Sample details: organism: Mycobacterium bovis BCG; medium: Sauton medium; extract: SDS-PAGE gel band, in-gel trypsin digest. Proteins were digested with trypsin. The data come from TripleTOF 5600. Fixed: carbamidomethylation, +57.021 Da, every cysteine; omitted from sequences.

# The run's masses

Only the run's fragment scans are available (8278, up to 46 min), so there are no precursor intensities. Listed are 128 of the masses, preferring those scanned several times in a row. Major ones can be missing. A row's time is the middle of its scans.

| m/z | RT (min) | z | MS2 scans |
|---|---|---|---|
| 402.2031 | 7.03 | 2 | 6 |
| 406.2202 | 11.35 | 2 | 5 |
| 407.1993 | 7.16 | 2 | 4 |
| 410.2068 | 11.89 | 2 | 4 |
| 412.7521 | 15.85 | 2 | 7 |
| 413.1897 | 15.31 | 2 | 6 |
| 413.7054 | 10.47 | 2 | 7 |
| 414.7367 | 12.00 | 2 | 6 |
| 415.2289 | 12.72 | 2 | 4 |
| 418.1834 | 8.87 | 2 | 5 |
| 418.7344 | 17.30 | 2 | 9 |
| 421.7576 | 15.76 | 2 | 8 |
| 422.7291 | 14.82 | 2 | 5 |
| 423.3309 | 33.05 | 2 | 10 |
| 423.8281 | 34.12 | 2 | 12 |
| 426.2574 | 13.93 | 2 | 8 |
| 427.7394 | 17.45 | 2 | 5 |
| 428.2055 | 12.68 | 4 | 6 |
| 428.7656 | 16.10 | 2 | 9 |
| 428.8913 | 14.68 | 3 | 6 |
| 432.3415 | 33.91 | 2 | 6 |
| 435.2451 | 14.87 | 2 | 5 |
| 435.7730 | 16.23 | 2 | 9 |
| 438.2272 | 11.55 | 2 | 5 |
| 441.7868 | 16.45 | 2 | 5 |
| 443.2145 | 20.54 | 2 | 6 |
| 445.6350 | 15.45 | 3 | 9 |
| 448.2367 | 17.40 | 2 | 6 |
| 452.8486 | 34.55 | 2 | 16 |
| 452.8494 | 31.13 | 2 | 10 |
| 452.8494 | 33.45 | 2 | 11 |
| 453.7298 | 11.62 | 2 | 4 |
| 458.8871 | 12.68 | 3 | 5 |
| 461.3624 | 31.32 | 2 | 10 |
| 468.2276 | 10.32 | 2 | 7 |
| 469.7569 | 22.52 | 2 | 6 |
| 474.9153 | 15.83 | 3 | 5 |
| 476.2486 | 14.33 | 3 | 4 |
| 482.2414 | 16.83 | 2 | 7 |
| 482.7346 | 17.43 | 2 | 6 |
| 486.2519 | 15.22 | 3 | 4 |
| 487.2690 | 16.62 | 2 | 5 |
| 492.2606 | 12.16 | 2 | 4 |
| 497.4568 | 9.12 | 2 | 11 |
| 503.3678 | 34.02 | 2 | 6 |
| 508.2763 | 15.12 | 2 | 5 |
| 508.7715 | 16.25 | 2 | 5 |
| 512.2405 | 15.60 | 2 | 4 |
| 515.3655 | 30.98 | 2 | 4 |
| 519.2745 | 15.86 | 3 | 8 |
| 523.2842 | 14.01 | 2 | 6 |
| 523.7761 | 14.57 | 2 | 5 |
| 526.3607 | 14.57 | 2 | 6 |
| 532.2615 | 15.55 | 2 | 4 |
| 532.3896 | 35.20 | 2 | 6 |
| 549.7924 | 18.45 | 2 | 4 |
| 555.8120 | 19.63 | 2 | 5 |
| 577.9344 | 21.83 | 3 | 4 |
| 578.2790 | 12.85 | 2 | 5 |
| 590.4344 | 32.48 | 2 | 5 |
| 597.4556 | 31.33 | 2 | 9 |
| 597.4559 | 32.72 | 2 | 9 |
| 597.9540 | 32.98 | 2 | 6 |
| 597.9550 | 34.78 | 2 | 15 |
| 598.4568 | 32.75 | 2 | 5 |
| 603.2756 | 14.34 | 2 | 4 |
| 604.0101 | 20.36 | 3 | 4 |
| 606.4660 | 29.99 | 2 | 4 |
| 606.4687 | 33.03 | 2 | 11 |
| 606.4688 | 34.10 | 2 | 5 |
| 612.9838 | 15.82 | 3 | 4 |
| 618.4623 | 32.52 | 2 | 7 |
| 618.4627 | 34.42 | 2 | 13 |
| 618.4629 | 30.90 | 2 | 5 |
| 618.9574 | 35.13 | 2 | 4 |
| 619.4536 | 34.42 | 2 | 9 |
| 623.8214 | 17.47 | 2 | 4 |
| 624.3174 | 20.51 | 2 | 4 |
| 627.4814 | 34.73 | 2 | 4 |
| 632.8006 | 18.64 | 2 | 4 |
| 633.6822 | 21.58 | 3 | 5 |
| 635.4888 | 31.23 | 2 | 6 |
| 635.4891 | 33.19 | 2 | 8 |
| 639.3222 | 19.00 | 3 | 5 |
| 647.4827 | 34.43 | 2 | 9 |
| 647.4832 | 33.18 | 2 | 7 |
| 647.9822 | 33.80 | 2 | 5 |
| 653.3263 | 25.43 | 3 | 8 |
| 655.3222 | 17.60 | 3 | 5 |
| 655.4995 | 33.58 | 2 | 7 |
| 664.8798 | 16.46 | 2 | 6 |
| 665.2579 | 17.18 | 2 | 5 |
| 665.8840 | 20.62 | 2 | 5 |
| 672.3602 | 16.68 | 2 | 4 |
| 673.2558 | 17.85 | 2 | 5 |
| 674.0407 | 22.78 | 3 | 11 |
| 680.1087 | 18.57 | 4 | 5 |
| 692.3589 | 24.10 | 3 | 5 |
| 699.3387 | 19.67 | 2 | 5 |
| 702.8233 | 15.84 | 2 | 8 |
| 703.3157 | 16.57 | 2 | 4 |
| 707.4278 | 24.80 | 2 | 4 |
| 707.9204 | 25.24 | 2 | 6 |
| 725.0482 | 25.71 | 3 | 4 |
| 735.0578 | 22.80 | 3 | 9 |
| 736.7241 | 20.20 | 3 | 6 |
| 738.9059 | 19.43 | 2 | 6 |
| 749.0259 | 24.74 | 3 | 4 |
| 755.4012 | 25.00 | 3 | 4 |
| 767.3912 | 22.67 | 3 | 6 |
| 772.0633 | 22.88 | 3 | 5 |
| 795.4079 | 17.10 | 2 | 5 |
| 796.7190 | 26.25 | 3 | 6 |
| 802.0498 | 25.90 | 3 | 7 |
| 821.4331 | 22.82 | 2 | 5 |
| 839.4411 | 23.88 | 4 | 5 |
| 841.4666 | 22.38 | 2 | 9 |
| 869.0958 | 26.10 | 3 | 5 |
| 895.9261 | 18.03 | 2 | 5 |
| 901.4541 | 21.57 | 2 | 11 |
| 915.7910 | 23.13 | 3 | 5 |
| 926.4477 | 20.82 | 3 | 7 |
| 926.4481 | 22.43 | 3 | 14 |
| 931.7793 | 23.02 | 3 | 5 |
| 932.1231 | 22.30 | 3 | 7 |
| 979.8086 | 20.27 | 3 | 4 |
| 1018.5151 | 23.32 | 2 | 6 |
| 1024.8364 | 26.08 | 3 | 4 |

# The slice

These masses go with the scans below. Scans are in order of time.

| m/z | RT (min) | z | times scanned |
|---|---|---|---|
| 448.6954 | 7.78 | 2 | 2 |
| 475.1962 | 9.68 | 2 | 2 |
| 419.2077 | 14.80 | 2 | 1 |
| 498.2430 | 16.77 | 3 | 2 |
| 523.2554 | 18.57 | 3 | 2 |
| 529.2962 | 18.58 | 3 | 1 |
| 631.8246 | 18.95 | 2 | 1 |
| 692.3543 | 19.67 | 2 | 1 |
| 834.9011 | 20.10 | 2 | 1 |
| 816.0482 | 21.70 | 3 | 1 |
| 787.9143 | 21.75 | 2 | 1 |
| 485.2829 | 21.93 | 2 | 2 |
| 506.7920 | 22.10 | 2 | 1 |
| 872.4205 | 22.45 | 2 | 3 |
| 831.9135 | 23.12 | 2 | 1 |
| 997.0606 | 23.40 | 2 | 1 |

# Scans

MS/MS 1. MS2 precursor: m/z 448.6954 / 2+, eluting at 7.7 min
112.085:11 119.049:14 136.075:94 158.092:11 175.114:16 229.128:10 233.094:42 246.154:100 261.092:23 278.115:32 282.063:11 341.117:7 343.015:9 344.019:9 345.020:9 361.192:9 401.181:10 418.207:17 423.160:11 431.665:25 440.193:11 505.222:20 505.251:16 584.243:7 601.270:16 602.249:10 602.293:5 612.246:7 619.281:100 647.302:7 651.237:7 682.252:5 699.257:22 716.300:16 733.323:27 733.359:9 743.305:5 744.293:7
Peak annotations: 175.114 (y(1)); 246.154 (y(2)); 361.192 (y(3)); 418.207 (y(4)); 505.222 (y(5)); 619.281 (y(6)); 733.323 (y(7)); 278.115 (b(2)); 651.237 (b(6)); 158.092 (y(1)-NH3); 229.128 (y(2)-NH3); 401.181 (y(4)-NH3); 601.270 (y(6)-H2O); 602.249 (y(6)-NH3); 716.300 (y(7)-NH3); 261.092 (b(2)-NH3); 440.193 (parent-NH3++); 112.085 (imm(R-NH3)); 136.075 (imm(Y))
Hits:
  YNNSGDAR	99%

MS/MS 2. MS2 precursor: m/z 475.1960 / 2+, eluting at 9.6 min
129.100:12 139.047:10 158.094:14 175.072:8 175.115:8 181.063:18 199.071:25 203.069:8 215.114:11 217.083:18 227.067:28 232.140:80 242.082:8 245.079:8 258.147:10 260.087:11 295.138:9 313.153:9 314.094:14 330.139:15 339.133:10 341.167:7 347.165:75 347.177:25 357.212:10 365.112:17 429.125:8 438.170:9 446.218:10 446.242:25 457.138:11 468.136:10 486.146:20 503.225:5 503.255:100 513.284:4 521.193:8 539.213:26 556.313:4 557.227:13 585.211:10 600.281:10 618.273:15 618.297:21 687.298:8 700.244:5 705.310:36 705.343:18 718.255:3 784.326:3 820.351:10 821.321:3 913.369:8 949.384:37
Peak annotations: 175.115 (y(1)); 232.140 (y(2)); 347.165 (y(3)); 446.242 (y(4)); 503.255 (y(5)); 618.273 (y(6)); 705.310 (y(7)); 820.351 (y(8)); 245.079 (b(2)); 718.255 (b(7)); 158.094 (y(1)-NH3); 215.114 (y(2)-NH3); 330.139 (y(3)-NH3); 600.281 (y(6)-H2O); 687.298 (y(7)-H2O); 227.067 (b(2)-H2O); 314.094 (b(3)-H2O); 429.125 (b(4)-H2O); 486.146 (b(5)-H2O); 585.211 (b(6)-H2O); 700.244 (b(7)-H2O); 217.083 (a(2)); 949.384 (parent); 175.072 (internal DS-CO); 203.069 (internal DS); 260.087 (internal SDG)
Hits:
  EDSDGVDGR	99%

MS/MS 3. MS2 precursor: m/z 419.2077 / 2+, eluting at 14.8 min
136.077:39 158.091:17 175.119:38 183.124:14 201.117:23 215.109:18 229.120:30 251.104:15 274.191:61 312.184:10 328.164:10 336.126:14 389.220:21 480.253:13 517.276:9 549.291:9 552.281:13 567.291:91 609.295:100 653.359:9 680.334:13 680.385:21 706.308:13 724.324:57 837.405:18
Peak annotations: 175.119 (y(1)); 274.191 (y(2)); 389.220 (y(3)); 552.281 (y(4)); 609.295 (y(5)); 724.324 (y(6)); 229.120 (b(2)); 158.091 (y(1)-NH3); 706.308 (y(6)-H2O); 201.117 (a(2)); 837.405 (parent); 336.126 (internal DGY); 136.077 (imm(Y))
Hits:
  LDGYDVR	99%

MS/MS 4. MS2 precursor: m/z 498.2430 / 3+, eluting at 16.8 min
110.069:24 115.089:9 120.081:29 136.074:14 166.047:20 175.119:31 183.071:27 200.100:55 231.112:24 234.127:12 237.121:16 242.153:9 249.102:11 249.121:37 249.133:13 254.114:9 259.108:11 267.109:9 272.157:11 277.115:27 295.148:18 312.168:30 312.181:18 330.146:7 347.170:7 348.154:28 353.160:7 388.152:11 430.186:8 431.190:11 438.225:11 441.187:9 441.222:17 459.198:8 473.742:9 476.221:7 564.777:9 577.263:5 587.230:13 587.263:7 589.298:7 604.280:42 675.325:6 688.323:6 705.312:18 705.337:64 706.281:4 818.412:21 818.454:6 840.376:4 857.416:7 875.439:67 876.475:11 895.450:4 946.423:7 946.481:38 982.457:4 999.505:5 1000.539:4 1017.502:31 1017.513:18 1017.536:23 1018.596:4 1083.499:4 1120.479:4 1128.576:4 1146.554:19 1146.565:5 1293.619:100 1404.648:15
Peak annotations: 175.119 (y(1)); 312.181 (y(2)); 441.222 (y(3)); 604.280 (y(4)); 705.337 (y(5)); 353.160 (y(5)++); 818.412 (y(6)); 875.439 (y(7)); 438.225 (y(7)++); 946.481 (y(8)); 473.742 (y(8)++); 1017.513 (y(9)); 1146.554 (y(10)); 1293.619 (y(11)); 200.100 (b(2)); 347.170 (b(3)); 476.221 (b(4)); 675.325 (b(7)); 295.148 (y(2)-NH3); 587.263 (y(4)-NH3); 688.323 (y(5)-NH3); 857.416 (y(7)-H2O); 999.505 (y(9)-H2O); 1128.576 (y(10)-H2O); 564.777 (y(10)-H2O++); 1404.648 (y(12)-NH3); 183.071 (b(2)-NH3); 330.146 (b(3)-NH3); 459.198 (b(4)-NH3); 242.153 (internal AGL); 249.102 (internal EH-H2O); 249.121 (internal FE-CO); 259.108 (internal FE-H2O); 267.109 (internal EH); 272.157 (internal GLT); 277.115 (internal FE); 348.154 (internal FEA); 110.069 (imm(H)); 120.081 (imm(F)); 136.074 (imm(Y))
Hits:
  AQFEAAGLTYEHR	99%

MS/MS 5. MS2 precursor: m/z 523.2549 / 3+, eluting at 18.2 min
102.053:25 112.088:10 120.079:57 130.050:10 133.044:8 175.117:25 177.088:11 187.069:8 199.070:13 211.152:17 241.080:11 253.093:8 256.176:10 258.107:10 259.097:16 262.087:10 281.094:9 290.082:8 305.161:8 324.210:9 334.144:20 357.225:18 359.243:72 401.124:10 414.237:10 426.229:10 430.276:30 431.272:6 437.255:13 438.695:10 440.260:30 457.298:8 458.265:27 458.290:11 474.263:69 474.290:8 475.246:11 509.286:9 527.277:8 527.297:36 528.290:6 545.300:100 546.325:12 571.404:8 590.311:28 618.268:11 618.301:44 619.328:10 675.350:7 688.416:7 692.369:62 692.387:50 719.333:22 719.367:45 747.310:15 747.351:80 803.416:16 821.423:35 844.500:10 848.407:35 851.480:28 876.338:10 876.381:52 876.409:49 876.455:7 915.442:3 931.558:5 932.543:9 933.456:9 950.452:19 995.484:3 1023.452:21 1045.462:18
Peak annotations: 175.117 (y(1)); 359.243 (y(3)); 474.263 (y(4)); 545.300 (y(5)); 692.369 (y(6)); 821.423 (y(7)); 950.452 (y(8)); 256.176 (b(2)); 357.225 (b(3)); 458.265 (b(4)); 618.301 (b(5)); 747.351 (b(6)); 876.381 (b(7)); 438.695 (b(7)++); 1023.452 (b(8)); 527.297 (y(5)-H2O); 675.350 (y(6)-NH3); 803.416 (y(7)-H2O); 120.079 (b(2)-NH3++); 440.260 (b(4)-H2O); 430.276 (a(4)); 590.311 (a(5)); 187.069 (internal AD); 258.107 (internal ADA); 262.087 (internal TC); 290.082 (internal CE); 102.053 (imm(E)); 112.088 (imm(R-NH3)); 133.044 (imm(C(cam))); 431.272 (a(4) isotope)
Hits:
  RVTTCEEFADALR	99%

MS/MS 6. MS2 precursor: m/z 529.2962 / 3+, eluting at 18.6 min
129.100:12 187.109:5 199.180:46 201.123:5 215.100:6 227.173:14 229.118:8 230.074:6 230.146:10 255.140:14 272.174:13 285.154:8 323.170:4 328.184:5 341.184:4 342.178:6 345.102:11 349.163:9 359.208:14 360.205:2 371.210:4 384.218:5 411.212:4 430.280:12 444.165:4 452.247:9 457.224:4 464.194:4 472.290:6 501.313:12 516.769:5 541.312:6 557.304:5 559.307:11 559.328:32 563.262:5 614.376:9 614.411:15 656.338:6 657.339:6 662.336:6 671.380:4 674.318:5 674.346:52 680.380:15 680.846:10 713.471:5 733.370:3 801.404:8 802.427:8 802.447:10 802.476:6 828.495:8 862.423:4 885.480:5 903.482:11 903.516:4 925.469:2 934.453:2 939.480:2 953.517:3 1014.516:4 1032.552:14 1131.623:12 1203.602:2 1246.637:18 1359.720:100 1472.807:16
Peak annotations: 272.174 (y(2)); 359.208 (y(3)); 472.290 (y(4)); 559.328 (y(5)); 674.346 (y(6)); 802.447 (y(7)); 903.482 (y(8)); 452.247 (y(8)++); 1032.552 (y(9)); 516.769 (y(9)++); 1131.623 (y(10)); 1246.637 (y(11)); 1359.720 (y(12)); 680.380 (y(12)++); 1472.807 (y(13)); 227.173 (b(2)); 255.140 (y(2)-NH3); 341.184 (y(3)-H2O); 342.178 (y(3)-NH3); 541.312 (y(5)-H2O); 656.338 (y(6)-H2O); 657.339 (y(6)-NH3); 885.480 (y(8)-H2O); 1014.516 (y(9)-H2O); 557.304 (y(10)-H2O++); 671.380 (y(12)-H2O++); 199.180 (a(2)); 187.109 (internal DV-CO); 201.123 (internal SI); 215.100 (internal DV); 229.118 (internal LD); 328.184 (internal LDV); 360.205 (y(3) isotope)
Hits:
  LILDVETKN[+0.9840]SISPR	99%

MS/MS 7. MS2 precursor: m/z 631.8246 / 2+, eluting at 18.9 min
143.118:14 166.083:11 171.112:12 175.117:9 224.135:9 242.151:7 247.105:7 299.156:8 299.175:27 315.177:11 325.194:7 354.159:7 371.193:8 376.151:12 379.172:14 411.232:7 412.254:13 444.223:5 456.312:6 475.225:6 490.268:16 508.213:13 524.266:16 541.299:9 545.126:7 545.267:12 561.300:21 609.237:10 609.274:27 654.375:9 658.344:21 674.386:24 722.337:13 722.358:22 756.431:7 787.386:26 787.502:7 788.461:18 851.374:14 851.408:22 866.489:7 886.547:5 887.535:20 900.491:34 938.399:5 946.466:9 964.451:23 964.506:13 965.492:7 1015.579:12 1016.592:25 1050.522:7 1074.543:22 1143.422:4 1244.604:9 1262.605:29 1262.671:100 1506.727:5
Peak annotations: 175.117 (y(1)); 379.172 (y(3)); 508.213 (y(4)); 609.274 (y(5)); 722.358 (y(6)); 851.408 (y(7)); 964.451 (y(8)); 171.112 (b(2)); 299.175 (b(3)); 412.254 (b(4)); 541.299 (b(5)); 654.375 (b(6)); 315.177 (y(3)-CH4SO); 444.223 (y(4)-CH4SO); 545.267 (y(5)-CH4SO); 658.344 (y(6)-CH4SO); 787.386 (y(7)-CH4SO); 946.466 (y(8)-H2O); 1074.543 (y(9)-H2O); 524.266 (b(5)-NH3); 866.489 (b(8)-H2O); 143.118 (a(2)); 371.193 (internal QLE)
Hits:
  GLQLELTEGM[+15.9949]R	99%

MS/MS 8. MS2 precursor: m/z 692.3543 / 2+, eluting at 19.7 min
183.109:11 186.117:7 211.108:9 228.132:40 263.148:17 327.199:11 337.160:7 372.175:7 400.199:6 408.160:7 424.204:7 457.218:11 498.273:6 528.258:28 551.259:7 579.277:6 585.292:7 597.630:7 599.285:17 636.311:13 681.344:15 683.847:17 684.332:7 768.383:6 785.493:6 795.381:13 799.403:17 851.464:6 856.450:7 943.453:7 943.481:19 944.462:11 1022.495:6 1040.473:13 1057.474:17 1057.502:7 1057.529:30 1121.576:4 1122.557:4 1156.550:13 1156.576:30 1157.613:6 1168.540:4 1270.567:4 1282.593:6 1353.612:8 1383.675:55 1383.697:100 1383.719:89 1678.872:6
Peak annotations: 263.148 (y(2)); 400.199 (y(3)); 457.218 (y(4)); 528.258 (y(5)); 599.285 (y(6)); 799.403 (y(8)); 943.453 (y(10)); 1057.502 (y(11)); 1156.576 (y(12)); 228.132 (b(2)); 327.199 (b(3)); 498.273 (b(5)); 585.292 (b(6)); 856.450 (b(9)); 1121.576 (b(12)); 1040.473 (y(11)-NH3); 211.108 (b(2)-NH3); 424.204 (b(4)-NH3); 768.383 (b(8)-NH3); 683.847 (parent-NH3++); 1383.697 (parent); 337.160 (internal AAGH)
Hits:
  LNVNGSSLAAGHPF	99%

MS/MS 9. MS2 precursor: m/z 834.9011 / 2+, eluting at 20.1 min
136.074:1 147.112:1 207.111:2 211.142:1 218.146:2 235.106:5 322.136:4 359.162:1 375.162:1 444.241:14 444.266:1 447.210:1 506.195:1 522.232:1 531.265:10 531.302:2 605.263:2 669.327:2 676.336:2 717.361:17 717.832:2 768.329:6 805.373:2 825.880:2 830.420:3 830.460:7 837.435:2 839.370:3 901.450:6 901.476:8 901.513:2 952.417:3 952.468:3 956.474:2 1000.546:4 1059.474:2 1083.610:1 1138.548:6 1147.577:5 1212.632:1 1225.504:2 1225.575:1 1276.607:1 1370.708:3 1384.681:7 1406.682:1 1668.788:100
Peak annotations: 147.112 (y(1)); 218.146 (y(2)); 444.241 (y(4)); 531.265 (y(5)); 717.361 (y(6)); 830.460 (y(7)); 901.476 (y(8)); 1000.546 (y(9)); 1147.577 (y(10)); 1276.607 (y(11)); 717.832 (y(13)++); 235.106 (b(2)); 322.136 (b(3)); 522.232 (b(5)); 768.329 (b(7)); 839.370 (b(8)); 952.468 (b(9)); 1138.548 (b(10)); 1225.575 (b(11)); 1212.632 (y(11)-CH4SO); 1370.708 (y(13)-CH4SO); 375.162 (b(4)-H2O); 605.263 (b(6)-CH4SO); 207.111 (a(2)); 825.880 (parent-H2O++); 1668.788 (parent); 359.162 (internal ASAE); 136.074 (imm(Y))
Hits:
  YASAEM[+15.9949]VAIWSPEAK	99%

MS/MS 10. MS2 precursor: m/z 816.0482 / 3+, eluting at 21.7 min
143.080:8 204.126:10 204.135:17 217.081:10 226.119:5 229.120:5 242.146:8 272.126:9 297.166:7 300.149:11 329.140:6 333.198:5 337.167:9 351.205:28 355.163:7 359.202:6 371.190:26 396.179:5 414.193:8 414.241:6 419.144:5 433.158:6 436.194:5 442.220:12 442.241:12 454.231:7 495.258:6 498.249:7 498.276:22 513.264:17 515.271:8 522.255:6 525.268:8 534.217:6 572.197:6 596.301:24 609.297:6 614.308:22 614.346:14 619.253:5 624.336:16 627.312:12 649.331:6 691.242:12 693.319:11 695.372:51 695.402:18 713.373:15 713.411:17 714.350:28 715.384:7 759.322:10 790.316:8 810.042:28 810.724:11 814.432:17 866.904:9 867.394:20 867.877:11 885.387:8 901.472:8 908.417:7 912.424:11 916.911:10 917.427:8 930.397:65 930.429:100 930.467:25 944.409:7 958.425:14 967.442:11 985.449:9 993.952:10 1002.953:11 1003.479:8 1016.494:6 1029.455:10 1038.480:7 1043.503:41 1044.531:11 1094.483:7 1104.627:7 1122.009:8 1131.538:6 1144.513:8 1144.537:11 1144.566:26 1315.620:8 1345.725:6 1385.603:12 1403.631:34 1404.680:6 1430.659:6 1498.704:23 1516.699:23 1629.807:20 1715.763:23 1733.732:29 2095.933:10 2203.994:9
Peak annotations: 204.135 (y(2)); 351.205 (y(3)); 498.276 (y(4)); 627.312 (y(5)); 714.350 (y(6)); 930.429 (y(8)); 1043.503 (y(9)); 522.255 (y(9)++); 1144.566 (y(10)); 1315.620 (y(12)); 1430.659 (y(13)); 759.322 (y(14)++); 1733.732 (y(16)); 867.394 (y(16)++); 916.911 (y(17)++); 967.442 (y(18)++); 1002.953 (y(19)++); 1038.480 (y(20)++); 143.080 (b(2)); 242.146 (b(3)); 371.190 (b(4)); 442.220 (b(5)); 513.264 (b(6)); 614.308 (b(7)); 713.373 (b(8)); 814.432 (b(9)); 1016.494 (b(11)); 1131.538 (b(12)); 1403.631 (b(15)); 1516.699 (b(16)); 2095.933 (b(21)); 333.198 (y(3)-H2O); 609.297 (y(5)-H2O); 912.424 (y(8)-H2O); 649.331 (y(12)-H2O++); 908.417 (y(17)-NH3++); 958.425 (y(18)-H2O++); 993.952 (y(19)-H2O++); 1029.455 (y(20)-H2O++); 1094.483 (y(21)-NH3++); 495.258 (b(6)-H2O); 596.301 (b(7)-H2O); 695.372 (b(8)-H2O); 1385.603 (b(15)-H2O); 1498.704 (b(16)-H2O); 1715.763 (b(18)-NH3); 414.241 (a(5)); 810.042 (parent-H2O+++); 217.081 (internal TD); 229.120 (internal VE); 272.126 (internal EAA); 419.144 (internal TDSD); 433.158 (internal DTSE); 917.427 (y(17)++ isotope)
Hits:
  AAVEAATVTDSDGNTIDTSEFFGK	99%

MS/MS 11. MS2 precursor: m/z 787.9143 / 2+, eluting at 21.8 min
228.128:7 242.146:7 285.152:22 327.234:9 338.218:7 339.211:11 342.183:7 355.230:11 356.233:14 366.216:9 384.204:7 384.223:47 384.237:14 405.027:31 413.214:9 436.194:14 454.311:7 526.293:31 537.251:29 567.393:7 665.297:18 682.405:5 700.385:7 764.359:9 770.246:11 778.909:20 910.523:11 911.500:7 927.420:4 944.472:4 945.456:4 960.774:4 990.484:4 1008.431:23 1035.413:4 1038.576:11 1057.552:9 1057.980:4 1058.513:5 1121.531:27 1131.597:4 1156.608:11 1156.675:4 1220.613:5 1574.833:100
Peak annotations: 436.194 (y(4)); 537.251 (y(5)); 665.297 (y(6)); 764.359 (y(7)); 1008.431 (y(9)); 1121.531 (y(10)); 1220.613 (y(11)); 242.146 (b(3)); 355.230 (b(4)); 454.311 (b(5)); 567.393 (b(6)); 682.405 (b(7)); 910.523 (b(9)); 1038.576 (b(10)); 327.234 (a(4)); 778.909 (parent-H2O++)
Hits:
  GALLVLDEVQTGM[+15.9949]GR	99%

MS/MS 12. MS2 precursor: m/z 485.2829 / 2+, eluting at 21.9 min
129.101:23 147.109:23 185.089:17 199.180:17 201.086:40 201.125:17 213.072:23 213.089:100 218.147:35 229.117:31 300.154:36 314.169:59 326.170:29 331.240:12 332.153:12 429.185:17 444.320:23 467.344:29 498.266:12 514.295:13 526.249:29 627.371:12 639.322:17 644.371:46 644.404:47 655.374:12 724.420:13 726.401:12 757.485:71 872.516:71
Peak annotations: 147.109 (y(1)); 218.147 (y(2)); 331.240 (y(3)); 444.320 (y(4)); 644.404 (y(6)); 757.485 (y(7)); 872.516 (y(8)); 213.089 (b(2)); 326.170 (b(3)); 526.249 (b(5)); 639.322 (b(6)); 129.101 (y(1)-H2O); 201.125 (y(2)-NH3); 627.371 (y(6)-NH3); 185.089 (a(2)); 201.086 (internal AE); 229.117 (internal DI); 300.154 (internal DIA); 314.169 (internal IAE)
Hits:
  PDIAELLAK	99%

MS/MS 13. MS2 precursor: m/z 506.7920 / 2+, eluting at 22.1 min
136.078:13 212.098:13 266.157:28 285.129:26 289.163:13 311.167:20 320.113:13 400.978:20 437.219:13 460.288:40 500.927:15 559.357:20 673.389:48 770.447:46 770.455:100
Peak annotations: 460.288 (y(4)); 559.357 (y(5)); 673.389 (y(6)); 770.455 (y(7)); 437.219 (b(4)-NH3); 311.167 (internal PNV)
Hits:
  [+42.0106]-SIPNVLATR	99%

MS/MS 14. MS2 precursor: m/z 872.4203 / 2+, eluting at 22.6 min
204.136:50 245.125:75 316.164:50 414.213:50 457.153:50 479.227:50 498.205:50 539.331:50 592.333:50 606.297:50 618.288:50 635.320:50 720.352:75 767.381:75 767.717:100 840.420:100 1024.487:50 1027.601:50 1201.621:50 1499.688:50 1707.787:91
Peak annotations: 204.136 (y(2)); 1024.487 (y(9)); 1499.688 (y(13)); 245.125 (b(2)); 316.164 (b(3)); 479.227 (b(4)); 592.333 (b(5)); 720.352 (b(6)); 840.420 (parent-CH4SO++)
Hits:
  FPAYLQQLTM[+15.9949]ESN[+0.9840]GK	80%

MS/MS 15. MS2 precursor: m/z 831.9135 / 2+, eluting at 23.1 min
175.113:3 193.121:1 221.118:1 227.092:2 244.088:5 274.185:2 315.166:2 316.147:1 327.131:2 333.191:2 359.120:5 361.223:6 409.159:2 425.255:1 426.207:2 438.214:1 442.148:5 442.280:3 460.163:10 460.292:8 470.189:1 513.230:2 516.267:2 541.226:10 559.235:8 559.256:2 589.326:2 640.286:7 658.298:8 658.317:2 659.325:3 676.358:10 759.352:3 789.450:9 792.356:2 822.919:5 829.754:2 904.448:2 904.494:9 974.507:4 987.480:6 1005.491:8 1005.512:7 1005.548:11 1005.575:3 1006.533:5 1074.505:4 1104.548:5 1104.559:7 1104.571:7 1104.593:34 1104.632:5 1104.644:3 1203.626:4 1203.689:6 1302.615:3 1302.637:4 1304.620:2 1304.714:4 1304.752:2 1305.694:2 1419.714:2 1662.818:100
Peak annotations: 175.113 (y(1)); 274.185 (y(2)); 361.223 (y(3)); 460.292 (y(4)); 589.326 (y(5)); 676.358 (y(6)); 789.450 (y(7)); 904.494 (y(8)); 1005.512 (y(9)); 1104.593 (y(10)); 1203.689 (y(11)); 1304.714 (y(12)); 1419.714 (y(13)); 244.088 (b(3)); 359.120 (b(4)); 460.163 (b(5)); 559.235 (b(6)); 658.298 (b(7)); 759.352 (b(8)); 987.480 (b(10)); 1074.505 (b(11)); 1302.615 (b(13)); 442.280 (y(4)-H2O); 659.325 (y(6)-NH3); 442.148 (b(5)-H2O); 541.226 (b(6)-H2O); 640.286 (b(7)-H2O); 822.919 (parent-H2O++); 1662.818 (parent); 316.147 (internal DTV)
Hits:
  DGADTVVTDLSEVSVR	99%

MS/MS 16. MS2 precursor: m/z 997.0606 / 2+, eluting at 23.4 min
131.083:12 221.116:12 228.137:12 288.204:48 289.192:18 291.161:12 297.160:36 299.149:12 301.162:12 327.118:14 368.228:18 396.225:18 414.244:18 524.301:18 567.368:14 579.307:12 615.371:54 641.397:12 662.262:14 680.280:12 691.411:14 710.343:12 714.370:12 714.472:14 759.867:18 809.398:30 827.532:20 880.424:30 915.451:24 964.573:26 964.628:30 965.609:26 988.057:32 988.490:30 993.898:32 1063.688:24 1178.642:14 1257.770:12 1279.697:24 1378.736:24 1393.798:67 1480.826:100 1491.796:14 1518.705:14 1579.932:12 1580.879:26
Peak annotations: 288.204 (y(2)); 615.371 (y(5)); 714.472 (y(6)); 827.532 (y(7)); 964.573 (y(8)); 1063.688 (y(9)); 1178.642 (y(10)); 1393.798 (y(13)); 1480.826 (y(14)); 1579.932 (y(15)); 228.137 (b(3)); 414.244 (b(5)); 714.370 (b(9)); 1279.697 (b(14)); 1378.736 (b(15)); 1491.796 (b(16)); 297.160 (b(4)-H2O); 396.225 (b(5)-H2O); 988.057 (parent-H2O++)
Hits:
  AGVSVVSGGTDVHLVLVDLR	99%

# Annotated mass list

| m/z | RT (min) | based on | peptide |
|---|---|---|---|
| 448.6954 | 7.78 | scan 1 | YNNSGDAR |
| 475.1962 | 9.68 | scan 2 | EDSDGVDGR |
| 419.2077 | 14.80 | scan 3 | LDGYDVR |
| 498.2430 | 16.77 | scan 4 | AQFEAAGLTYEHR |
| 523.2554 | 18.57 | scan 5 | RVTTCEEFADALR |
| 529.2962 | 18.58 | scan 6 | LILDVETKN[+0.9840]SISPR |
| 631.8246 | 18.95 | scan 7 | GLQLELTEGM[+15.9949]R |
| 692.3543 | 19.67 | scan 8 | LNVNGSSLAAGHPF |
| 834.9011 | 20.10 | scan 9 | YASAEM[+15.9949]VAIWSPEAK |
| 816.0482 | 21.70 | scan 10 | AAVEAATVTDSDGNTIDTSEFFGK |
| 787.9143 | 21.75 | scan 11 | GALLVLDEVQTGM[+15.9949]GR |
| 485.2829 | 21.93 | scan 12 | PDIAELLAK |
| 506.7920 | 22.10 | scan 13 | [+42.0106]-SIPNVLATR |
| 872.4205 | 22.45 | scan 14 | FPAYLQQLTM[+15.9949]ESN[+0.9840]GK (uncertain) |
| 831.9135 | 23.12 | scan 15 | DGADTVVTDLSEVSVR |
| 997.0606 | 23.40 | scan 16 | AGVSVVSGGTDVHLVLVDLR |